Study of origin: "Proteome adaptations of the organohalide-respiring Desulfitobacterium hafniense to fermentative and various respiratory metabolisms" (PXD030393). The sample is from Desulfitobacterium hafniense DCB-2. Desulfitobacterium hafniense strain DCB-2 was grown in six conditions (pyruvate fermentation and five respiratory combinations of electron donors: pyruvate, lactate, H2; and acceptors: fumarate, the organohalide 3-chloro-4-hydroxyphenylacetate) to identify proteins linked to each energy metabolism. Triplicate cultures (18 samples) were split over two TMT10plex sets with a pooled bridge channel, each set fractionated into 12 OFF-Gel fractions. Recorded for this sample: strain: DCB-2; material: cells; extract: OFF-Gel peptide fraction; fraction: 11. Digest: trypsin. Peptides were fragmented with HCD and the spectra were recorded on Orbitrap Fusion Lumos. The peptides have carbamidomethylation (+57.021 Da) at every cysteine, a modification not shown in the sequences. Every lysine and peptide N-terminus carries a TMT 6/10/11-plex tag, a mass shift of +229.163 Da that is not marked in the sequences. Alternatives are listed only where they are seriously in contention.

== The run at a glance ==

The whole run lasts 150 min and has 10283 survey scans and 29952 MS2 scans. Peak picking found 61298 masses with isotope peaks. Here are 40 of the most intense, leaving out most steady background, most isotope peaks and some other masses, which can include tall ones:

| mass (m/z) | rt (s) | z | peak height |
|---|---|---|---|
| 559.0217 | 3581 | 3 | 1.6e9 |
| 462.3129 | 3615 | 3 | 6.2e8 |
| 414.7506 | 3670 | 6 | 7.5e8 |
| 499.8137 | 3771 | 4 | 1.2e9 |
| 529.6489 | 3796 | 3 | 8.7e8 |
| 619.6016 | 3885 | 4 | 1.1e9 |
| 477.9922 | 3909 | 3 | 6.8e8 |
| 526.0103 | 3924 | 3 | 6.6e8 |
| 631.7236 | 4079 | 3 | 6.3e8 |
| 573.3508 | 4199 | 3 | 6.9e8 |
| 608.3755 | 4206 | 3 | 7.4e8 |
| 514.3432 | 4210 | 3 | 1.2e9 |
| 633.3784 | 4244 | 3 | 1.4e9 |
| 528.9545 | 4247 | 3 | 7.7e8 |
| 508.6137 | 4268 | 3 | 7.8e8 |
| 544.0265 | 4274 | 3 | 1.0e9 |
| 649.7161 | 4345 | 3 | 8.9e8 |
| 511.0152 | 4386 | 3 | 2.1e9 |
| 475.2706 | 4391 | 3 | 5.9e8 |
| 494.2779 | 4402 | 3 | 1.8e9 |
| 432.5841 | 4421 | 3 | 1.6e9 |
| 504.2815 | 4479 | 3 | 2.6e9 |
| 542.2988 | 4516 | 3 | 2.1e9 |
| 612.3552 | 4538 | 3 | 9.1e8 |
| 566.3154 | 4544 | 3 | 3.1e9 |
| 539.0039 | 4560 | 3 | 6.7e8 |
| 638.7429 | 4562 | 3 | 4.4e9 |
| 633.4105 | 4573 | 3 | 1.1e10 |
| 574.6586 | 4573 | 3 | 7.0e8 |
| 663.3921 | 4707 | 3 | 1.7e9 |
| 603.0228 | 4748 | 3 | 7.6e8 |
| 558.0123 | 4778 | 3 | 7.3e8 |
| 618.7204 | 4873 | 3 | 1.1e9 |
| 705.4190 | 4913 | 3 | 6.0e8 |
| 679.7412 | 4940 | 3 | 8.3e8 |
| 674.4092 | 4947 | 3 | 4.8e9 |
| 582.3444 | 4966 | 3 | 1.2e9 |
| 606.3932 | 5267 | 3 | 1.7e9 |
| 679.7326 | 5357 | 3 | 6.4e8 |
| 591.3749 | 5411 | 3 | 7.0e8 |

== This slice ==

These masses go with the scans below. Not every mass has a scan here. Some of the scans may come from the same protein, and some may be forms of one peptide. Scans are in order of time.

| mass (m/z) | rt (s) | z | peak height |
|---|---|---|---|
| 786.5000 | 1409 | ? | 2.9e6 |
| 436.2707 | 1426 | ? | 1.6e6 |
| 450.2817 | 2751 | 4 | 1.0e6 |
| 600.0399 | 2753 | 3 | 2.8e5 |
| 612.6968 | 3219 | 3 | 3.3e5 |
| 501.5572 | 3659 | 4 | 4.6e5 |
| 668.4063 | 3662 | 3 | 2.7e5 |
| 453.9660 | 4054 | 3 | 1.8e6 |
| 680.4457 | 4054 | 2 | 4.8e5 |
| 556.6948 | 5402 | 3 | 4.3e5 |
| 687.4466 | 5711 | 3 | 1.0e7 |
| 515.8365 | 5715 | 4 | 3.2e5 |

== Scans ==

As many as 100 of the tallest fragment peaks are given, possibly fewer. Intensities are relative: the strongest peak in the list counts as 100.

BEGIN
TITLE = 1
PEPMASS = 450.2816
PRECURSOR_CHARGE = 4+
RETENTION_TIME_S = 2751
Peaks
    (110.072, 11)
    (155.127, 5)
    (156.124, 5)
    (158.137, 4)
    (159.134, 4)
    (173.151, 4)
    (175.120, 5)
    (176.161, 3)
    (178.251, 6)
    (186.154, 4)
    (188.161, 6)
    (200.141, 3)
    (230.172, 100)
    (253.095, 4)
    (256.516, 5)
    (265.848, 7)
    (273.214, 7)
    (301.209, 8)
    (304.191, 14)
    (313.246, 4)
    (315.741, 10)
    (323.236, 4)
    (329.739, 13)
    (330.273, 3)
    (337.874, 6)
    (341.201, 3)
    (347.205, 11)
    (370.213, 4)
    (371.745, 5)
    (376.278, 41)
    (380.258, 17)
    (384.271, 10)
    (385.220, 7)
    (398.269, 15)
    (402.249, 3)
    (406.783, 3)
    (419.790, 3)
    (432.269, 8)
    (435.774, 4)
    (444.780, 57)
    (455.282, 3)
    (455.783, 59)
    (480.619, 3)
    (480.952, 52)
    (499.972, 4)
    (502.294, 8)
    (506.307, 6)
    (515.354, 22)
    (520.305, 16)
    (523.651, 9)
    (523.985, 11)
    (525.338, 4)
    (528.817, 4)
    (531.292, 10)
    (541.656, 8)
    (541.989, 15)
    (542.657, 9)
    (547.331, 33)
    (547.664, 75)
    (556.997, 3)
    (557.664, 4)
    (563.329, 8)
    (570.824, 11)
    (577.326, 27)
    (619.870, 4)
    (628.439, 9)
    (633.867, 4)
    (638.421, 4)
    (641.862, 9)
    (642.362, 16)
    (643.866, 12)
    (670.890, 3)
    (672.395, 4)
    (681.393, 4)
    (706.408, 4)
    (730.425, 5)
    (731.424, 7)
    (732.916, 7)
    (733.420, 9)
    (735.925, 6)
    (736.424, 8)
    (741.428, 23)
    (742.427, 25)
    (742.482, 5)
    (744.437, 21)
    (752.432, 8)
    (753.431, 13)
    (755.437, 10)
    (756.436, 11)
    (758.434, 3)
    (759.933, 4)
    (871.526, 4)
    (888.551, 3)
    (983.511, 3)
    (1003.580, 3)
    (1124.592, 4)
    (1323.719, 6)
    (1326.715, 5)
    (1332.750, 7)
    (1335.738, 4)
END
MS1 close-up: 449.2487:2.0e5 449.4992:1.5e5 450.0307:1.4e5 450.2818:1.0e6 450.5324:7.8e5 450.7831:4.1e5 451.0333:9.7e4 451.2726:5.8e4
Peptide: AKHDENIRK
Conf.: high
Protein: 4Fe-4S ferredoxin-type domain-containing protein (Dhaf_2910, B8FYL0)
Fragment ions: y1 (376.278) | y3^2 (323.236) | y4^2 (380.258) | y5 (888.551) | y5^2 (444.780) | y6 (1003.580) | y6^2 (502.294) | y7^2 (570.824) | y8^3 (499.972) | b1 (301.209) | b2^2 (329.739) | b3^2 (398.269) | b3^3 (265.848) | b4^2 (455.783) | b4^3 (304.191) | b5^2 (520.305) | b5^3 (347.205) | b6^2 (577.326) | b6^3 (385.220) | b7^2 (633.867) | y2-17 (515.354) | y3-17 (628.439) | y4-17 (742.482) | y4-17^2 (371.745) | y5-17 (871.526) | y5-18^2 (435.774) | a1 (273.214) | immonium H (110.072) | intact tag (230.172)

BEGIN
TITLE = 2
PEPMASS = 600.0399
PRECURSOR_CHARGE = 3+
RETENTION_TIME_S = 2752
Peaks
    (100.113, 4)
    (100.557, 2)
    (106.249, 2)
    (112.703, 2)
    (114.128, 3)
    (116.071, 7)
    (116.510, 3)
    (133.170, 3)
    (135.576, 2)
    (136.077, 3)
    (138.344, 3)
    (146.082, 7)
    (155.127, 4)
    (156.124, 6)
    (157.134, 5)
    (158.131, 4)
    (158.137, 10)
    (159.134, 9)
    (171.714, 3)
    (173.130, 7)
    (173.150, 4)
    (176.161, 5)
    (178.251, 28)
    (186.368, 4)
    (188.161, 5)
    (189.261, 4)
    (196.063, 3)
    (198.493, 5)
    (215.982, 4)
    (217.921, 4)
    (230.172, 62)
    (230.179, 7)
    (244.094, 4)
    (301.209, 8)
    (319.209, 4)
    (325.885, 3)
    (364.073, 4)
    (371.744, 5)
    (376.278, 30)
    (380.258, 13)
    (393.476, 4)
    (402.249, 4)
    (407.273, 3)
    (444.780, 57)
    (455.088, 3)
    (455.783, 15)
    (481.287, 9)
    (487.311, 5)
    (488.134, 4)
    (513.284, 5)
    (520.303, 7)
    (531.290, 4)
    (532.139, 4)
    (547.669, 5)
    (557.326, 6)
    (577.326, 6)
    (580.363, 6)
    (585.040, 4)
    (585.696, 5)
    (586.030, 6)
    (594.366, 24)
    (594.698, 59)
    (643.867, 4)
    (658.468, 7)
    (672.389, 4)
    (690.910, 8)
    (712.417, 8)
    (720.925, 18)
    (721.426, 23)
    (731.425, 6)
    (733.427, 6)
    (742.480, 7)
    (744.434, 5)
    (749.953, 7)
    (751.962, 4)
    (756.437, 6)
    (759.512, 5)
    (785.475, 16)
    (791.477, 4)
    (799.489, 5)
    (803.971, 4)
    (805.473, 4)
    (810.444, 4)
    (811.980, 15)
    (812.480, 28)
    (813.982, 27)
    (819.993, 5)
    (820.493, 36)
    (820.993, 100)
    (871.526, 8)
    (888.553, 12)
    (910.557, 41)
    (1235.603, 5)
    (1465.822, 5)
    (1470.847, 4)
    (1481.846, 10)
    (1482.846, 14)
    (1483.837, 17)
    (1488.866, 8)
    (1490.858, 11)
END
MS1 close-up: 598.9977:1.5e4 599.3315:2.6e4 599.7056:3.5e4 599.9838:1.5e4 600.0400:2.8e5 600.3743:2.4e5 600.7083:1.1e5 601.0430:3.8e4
Same neutral mass as scan 1, in a different charge state and at about the same time. The peaks in common include scan 1's b1, b4^2, b5^2, b6^2, y1, y4^2, y5 and y5^2.
Peptide: AKHDENIRK
Conf.: high
Protein: 4Fe-4S ferredoxin-type domain-containing protein (Dhaf_2910, B8FYL0)
Fragment ions: y1 (376.278) | y4 (759.512) | y4^2 (380.258) | y5 (888.553) | y5^2 (444.780) | b1 (301.209) | b2 (658.468) | b4 (910.557) | b4^2 (455.783) | b5^2 (520.303) | b6^2 (577.326) | y4-17 (742.480) | y4-17^2 (371.744) | y5-17 (871.526) | parent-17^3 (594.366) | ENIR internal (513.284) | intact tag (230.172)

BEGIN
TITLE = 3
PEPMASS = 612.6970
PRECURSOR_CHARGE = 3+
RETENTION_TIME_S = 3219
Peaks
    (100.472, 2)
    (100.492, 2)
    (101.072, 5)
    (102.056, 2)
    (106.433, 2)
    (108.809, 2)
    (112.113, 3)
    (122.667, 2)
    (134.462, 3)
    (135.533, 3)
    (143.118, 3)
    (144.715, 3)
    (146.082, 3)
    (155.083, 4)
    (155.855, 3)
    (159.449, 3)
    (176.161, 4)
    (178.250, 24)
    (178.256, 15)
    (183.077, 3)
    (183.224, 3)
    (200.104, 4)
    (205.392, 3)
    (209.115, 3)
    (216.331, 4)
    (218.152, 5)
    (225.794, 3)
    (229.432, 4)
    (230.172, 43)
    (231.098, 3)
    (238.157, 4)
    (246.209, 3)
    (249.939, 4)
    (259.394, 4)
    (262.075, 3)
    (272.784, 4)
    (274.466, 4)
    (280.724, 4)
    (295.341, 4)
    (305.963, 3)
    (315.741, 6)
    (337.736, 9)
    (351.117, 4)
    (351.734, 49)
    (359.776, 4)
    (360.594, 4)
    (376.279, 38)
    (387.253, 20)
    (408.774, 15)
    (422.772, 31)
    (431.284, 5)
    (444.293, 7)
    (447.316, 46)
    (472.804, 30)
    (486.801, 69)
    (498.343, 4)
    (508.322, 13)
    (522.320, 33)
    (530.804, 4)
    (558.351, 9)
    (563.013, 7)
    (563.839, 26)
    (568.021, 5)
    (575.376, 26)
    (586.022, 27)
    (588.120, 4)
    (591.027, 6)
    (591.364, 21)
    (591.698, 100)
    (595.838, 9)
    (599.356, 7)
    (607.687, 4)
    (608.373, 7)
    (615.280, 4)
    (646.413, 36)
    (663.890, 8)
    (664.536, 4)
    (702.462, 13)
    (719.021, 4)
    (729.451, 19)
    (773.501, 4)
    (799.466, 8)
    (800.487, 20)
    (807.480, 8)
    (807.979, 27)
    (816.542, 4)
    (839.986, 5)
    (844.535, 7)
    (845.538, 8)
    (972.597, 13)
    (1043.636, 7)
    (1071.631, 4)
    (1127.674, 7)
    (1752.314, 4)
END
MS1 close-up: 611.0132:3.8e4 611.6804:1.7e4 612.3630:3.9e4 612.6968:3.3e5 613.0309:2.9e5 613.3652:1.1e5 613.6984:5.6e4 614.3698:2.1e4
Peptide: KDAAQAM(+15.99)AQAK
Conf.: high
Protein: Tetratricopeptide repeat protein (Dhaf_3013, B8FYW3)
Fragment ions: y1 (376.279) | y2 (447.316) | y3 (575.376) | y4 (646.413) | b2 (702.462) | b2^2 (351.734) | b3 (773.501) | b3^2 (387.253) | b4 (844.535) | b4^2 (422.772) | b5 (972.597) | b5^2 (486.801) | b6 (1043.636) | b6^2 (522.320) | b7^2 (595.838) | y3-17 (558.351) | y5-64 (729.451) | y6-64 (800.487) | a4 (816.542) | parent-64^3 (591.364) | immonium Q (101.072) | intact tag (230.172) | b4 M+1 (845.538)

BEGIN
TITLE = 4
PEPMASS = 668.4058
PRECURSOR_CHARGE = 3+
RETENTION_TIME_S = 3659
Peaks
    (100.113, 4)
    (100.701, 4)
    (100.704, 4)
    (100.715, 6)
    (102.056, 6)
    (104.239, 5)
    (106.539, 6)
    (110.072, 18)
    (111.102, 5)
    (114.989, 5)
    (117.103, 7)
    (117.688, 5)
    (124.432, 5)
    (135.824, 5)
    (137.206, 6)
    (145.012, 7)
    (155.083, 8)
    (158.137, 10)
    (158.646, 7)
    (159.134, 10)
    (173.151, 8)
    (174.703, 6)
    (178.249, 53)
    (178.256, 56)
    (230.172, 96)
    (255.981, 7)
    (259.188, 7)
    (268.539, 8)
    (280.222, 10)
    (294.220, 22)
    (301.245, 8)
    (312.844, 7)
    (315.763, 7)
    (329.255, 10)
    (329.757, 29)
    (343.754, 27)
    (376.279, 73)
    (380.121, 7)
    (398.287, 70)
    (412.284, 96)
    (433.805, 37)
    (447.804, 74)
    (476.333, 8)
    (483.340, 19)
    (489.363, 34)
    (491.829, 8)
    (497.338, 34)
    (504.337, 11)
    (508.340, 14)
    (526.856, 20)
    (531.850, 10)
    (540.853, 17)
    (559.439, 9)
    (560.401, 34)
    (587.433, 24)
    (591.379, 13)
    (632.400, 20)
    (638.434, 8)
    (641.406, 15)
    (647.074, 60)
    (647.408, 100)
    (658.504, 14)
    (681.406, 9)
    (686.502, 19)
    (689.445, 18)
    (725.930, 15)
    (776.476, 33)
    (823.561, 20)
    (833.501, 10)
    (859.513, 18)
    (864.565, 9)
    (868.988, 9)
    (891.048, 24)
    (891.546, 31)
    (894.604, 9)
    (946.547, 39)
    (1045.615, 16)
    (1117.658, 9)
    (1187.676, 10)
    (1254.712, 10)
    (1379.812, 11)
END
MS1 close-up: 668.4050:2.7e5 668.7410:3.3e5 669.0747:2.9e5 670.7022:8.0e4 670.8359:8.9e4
Peptide: KVHAVSM(+15.99)SEALK
Conf.: high
Protein: ABC3 transporter permease C-terminal domain-containing protein (Dhaf_1694, B8FPS6)
Fragment ions: y1 (376.279) | y2 (489.363) | y3 (560.401) | y4 (689.445) | y5 (776.476) | b1 (587.433) | b1^2 (294.220) | b2 (686.502) | b2^2 (343.754) | b3 (823.561) | b3^2 (412.284) | b4 (894.604) | b4^2 (447.804) | b5^2 (497.338) | b6^2 (540.853) | y6-64 (859.513) | y7-64 (946.547) | y8-64 (1045.615) | b6-18^2 (531.850) | b9-64 (1379.812) | a1 (559.439) | a2 (658.504) | parent-64^3 (647.074) | immonium E (102.056) | immonium H (110.072) | intact tag (230.172) | parent-64^3 M+1 (647.408)

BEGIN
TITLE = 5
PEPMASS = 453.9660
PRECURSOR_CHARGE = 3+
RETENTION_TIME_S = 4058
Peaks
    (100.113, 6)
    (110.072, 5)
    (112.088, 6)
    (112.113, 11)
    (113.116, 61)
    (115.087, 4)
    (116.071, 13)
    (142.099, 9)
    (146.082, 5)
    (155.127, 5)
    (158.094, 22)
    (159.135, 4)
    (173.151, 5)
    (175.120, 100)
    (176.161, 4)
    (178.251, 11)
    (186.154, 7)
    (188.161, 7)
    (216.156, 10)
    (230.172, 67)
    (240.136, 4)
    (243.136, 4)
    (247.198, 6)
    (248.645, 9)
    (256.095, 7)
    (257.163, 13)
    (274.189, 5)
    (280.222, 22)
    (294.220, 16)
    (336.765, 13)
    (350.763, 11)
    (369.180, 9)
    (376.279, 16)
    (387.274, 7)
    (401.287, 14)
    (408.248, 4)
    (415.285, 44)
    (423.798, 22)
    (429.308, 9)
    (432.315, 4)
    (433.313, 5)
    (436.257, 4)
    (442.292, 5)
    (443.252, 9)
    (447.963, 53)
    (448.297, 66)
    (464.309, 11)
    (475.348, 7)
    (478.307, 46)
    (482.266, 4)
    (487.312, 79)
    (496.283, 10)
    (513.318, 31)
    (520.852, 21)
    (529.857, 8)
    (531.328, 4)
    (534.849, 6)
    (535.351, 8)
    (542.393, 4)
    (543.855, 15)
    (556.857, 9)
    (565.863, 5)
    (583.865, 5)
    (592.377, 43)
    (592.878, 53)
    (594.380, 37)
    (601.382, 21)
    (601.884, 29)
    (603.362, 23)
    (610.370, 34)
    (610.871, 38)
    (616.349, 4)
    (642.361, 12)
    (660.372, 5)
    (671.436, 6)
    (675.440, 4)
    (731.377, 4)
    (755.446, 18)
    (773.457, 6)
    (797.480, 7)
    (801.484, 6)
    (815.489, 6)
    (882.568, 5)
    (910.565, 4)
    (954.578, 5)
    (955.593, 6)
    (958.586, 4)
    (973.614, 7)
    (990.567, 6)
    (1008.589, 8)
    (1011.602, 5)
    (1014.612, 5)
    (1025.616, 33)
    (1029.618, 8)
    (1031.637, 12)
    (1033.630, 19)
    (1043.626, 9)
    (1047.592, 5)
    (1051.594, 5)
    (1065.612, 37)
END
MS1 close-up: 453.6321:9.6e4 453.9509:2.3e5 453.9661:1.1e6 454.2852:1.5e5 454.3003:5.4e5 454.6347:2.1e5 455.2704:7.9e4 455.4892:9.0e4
Peptide: KIEGVTVR
Conf.: fairly high
Protein: 2-alkenal reductase (Dhaf_4915, B8G0H3)
Fragment ions: y1 (175.120) | y2 (274.189) | y5 (531.328) | y6 (660.372) | y7 (773.457) | b1^2 (294.220) | b2^2 (350.763) | b3^2 (415.285) | b6^2 (543.855) | y1-17 (158.094) | y2-17 (257.163) | y5-18 (513.318) | y6-18 (642.361) | y7-18 (755.446) | b6-18^2 (534.849) | parent-18^3 (447.963) | immonium R-17 (112.088) | intact tag (230.172) | parent-18^3 M+1 (448.297) | b6-18^2 M+1 (535.351)

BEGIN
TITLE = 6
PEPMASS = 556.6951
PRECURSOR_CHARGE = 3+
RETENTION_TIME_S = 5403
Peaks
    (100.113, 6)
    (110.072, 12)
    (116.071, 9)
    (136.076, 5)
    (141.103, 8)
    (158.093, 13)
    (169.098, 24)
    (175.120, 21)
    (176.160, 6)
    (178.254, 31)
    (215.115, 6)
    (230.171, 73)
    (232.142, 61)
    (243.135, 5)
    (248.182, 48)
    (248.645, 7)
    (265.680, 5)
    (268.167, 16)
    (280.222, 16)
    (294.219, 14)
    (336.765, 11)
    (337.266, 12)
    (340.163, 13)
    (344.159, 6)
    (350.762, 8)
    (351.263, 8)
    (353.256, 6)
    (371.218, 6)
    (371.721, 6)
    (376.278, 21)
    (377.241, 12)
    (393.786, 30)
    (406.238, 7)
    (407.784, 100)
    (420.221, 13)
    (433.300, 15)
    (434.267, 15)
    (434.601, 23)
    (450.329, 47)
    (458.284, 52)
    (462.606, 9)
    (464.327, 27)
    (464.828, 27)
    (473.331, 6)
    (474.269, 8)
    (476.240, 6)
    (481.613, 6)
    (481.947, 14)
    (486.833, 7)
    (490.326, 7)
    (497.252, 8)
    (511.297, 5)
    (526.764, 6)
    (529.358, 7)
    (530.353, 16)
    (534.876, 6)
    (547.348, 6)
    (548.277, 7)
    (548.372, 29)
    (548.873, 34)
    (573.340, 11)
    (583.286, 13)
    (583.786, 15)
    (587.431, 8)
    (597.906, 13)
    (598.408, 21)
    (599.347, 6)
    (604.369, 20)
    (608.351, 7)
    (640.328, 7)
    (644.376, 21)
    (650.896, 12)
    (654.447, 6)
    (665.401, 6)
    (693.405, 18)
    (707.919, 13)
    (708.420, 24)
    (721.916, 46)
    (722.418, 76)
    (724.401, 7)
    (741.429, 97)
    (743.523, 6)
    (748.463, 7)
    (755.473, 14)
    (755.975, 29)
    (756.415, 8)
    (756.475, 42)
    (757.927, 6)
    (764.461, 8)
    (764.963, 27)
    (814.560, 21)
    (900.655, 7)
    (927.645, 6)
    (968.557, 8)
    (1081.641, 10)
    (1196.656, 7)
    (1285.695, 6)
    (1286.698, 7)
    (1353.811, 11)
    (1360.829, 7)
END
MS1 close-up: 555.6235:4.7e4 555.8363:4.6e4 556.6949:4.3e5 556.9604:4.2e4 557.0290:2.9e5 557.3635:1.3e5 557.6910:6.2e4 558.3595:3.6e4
Peptide: KLNIPAVIEGR
Conf.: high
Protein: ABC3 transporter permease C-terminal domain-containing protein (Dhaf_1694, B8FPS6)
Fragment ions: y1 (175.120) | y2 (232.142) | y4 (474.269) | y5 (573.340) | y6 (644.376) | y7 (741.429) | y7^2 (371.218) | y9 (968.557) | y10 (1081.641) | b1 (587.431) | b1^2 (294.219) | b2^2 (350.762) | b3 (814.560) | b3^2 (407.784) | b4 (927.645) | b4^2 (464.327) | b6^2 (548.372) | b7^2 (597.906) | b8^2 (654.447) | y1-17 (158.093) | y2-17 (215.115) | y3-17 (344.159) | y7-17 (724.401) | PAV internal (268.167) | intact tag (230.171) | b4^2 M+1 (464.828) | b6^2 M+1 (548.873)

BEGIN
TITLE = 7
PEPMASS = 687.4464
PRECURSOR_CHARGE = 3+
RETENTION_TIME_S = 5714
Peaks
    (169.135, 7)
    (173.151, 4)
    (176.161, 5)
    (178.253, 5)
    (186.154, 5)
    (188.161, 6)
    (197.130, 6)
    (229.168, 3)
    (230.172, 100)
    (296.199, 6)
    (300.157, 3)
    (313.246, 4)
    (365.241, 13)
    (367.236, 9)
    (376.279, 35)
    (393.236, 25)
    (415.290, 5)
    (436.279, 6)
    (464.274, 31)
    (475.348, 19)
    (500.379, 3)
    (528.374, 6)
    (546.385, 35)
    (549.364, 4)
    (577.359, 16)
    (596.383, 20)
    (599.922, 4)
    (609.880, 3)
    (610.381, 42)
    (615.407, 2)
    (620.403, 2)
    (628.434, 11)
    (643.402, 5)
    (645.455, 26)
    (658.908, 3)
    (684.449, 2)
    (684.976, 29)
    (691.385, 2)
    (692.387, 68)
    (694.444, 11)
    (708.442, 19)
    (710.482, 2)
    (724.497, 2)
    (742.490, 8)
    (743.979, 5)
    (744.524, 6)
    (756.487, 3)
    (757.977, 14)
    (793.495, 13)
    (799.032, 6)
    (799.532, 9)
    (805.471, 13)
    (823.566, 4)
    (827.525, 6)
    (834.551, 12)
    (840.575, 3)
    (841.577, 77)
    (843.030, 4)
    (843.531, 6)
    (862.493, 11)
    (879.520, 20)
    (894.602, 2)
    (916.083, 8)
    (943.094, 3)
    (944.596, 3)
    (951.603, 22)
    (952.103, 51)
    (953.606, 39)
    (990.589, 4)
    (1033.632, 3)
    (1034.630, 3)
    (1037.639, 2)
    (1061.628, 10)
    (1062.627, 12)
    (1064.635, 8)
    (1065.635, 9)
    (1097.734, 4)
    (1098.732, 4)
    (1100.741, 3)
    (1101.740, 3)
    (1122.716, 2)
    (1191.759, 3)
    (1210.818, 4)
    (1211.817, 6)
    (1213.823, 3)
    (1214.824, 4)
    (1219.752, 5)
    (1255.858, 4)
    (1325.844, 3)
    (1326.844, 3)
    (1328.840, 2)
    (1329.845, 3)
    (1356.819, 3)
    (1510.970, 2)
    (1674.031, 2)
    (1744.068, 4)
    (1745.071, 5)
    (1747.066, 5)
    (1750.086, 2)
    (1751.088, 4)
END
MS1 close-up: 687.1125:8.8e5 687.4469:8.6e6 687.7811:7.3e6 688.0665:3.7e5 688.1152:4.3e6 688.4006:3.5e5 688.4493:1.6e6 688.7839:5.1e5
Peptide: YAIDIGKPVVAVK
Conf.: high
Protein: Thoeris protein ThsB TIR-like domain-containing protein (Dhaf_4659, B8FXQ5)
Fragment ions: y1 (376.279) | y2 (475.348) | y3 (546.385) | y4 (645.455) | y5 (744.524) | y6 (841.577) | y7^2 (599.922) | y8 (1255.858) | y8^2 (628.434) | y9^2 (684.976) | y10^2 (742.490) | y11^2 (799.032) | y12^2 (834.551) | b1 (393.236) | b2 (464.274) | b3 (577.359) | b4 (692.387) | b5 (805.471) | b6 (862.493) | b7 (1219.752) | b7^2 (610.381) | b8^2 (658.908) | b9^2 (708.442) | b10^2 (757.977) | b11^2 (793.495) | b12^2 (843.030) | y3-18 (528.374) | a1 (365.241) | a2 (436.279) | a3 (549.364) | a7 (1191.759) | PV-28 internal (169.135) | PV internal (197.130) | PVV internal (296.199) | AID internal (300.157) | PVVA internal (367.236) | GK internal (415.290) | DIGK internal (643.402) | intact tag (230.172) | y11^2 M+1 (799.532) | b12^2 M+1 (843.531)

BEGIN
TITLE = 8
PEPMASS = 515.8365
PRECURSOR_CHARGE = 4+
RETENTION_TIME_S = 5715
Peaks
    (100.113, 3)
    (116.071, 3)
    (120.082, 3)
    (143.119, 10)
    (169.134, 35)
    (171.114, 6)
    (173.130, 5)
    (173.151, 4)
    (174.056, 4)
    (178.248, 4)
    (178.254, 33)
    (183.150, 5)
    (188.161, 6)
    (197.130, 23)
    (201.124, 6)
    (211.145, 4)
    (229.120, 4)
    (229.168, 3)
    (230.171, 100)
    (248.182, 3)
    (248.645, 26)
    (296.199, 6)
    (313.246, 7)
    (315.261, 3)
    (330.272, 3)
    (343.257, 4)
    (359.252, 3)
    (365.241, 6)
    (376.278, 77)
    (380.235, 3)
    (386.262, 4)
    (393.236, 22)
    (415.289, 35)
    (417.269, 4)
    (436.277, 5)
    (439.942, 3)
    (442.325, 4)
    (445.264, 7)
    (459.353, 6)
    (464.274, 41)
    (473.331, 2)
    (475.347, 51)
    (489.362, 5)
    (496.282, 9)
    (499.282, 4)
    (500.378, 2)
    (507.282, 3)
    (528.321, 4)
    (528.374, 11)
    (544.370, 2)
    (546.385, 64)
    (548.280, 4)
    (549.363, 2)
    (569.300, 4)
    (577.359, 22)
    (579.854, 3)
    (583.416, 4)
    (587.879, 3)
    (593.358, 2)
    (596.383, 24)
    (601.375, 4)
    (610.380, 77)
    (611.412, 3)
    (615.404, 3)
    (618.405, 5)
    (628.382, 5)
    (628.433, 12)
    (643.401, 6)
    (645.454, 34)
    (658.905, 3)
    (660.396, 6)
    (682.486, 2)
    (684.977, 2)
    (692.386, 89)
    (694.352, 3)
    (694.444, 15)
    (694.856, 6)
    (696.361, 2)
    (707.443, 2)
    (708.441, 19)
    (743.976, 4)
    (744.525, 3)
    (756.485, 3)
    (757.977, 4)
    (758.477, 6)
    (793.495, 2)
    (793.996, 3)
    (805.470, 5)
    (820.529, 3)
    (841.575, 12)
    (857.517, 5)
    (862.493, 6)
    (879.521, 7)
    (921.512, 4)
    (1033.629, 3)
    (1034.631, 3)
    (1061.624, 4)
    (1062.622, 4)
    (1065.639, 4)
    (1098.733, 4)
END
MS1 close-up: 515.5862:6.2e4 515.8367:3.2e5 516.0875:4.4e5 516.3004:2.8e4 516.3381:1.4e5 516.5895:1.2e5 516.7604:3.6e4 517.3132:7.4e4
The same neutral mass as scan 7, at another charge and at about the same time. Recurring here: that scan's y1, y2, y3, y4, y5, y6, y8^2 and y9^2.
Peptide: YAIDIGKPVVAVK
Conf.: high
Protein: Thoeris protein ThsB TIR-like domain-containing protein (Dhaf_4659, B8FXQ5)
Fragment ions: y1 (376.278) | y2 (475.347) | y3 (546.385) | y4 (645.454) | y5 (744.525) | y6 (841.575) | y8^2 (628.433) | y9^2 (684.977) | b1 (393.236) | b2 (464.274) | b3 (577.359) | b4 (692.386) | b5 (805.470) | b6 (862.493) | b7^2 (610.380) | b8^2 (658.905) | b9^2 (708.441) | b10^2 (757.977) | b11^2 (793.495) | y1-17 (359.252) | y3-18 (528.374) | b7-18^2 (601.375) | a1 (365.241) | a2 (436.277) | a3 (549.363) | IG-28 internal (143.119) | PV-28 internal (169.134) | IG internal (171.114) | PV internal (197.130) | ID-28 internal (201.124) | ID internal (229.120) | PVV internal (296.199) | GK internal (415.289) | GKPV internal (611.412) | DIGK internal (643.401) | intact tag (230.171) | b10^2 M+1 (758.477) | b11^2 M+1 (793.996)

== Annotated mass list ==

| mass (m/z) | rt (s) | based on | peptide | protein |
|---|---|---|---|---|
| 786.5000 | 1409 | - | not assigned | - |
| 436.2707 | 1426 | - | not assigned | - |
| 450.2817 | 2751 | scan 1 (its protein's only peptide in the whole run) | AKHDENIRK | 4Fe-4S ferredoxin-type domain-containing protein (B8FYL0) (rests on one peptide) |
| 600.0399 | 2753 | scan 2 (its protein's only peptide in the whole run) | AKHDENIRK | 4Fe-4S ferredoxin-type domain-containing protein (B8FYL0) (rests on one peptide) |
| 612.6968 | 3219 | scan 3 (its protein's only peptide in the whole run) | KDAAQAM(+15.99)AQAK | Tetratricopeptide repeat protein (B8FYW3) (rests on one peptide) |
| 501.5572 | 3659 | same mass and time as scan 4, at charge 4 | KVHAVSM(+15.99)SEALK | ABC3 transporter permease C-terminal domain-containing protein (B8FPS6) |
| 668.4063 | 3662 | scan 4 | KVHAVSM(+15.99)SEALK | ABC3 transporter permease C-terminal domain-containing protein (B8FPS6) |
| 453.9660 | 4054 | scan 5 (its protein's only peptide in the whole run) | KIEGVTVR | 2-alkenal reductase (B8G0H3) (rests on one peptide) |
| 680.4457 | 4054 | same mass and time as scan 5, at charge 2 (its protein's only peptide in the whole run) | KIEGVTVR | 2-alkenal reductase (B8G0H3) (rests on one peptide) |
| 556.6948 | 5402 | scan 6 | KLNIPAVIEGR | ABC3 transporter permease C-terminal domain-containing protein (B8FPS6) |
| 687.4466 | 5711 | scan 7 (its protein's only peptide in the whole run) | YAIDIGKPVVAVK | Thoeris protein ThsB TIR-like domain-containing protein (B8FXQ5) (rests on one peptide) |
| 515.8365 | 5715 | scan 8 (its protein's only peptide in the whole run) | YAIDIGKPVVAVK | Thoeris protein ThsB TIR-like domain-containing protein (B8FXQ5) (rests on one peptide) |

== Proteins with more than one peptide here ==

- Scans 4 and 6: 2 peptides of ABC3 transporter permease C-terminal domain-containing protein (Dhaf_1694, B8FPS6). These scans cover residues 104-114 and 734-745 of its 749 residues.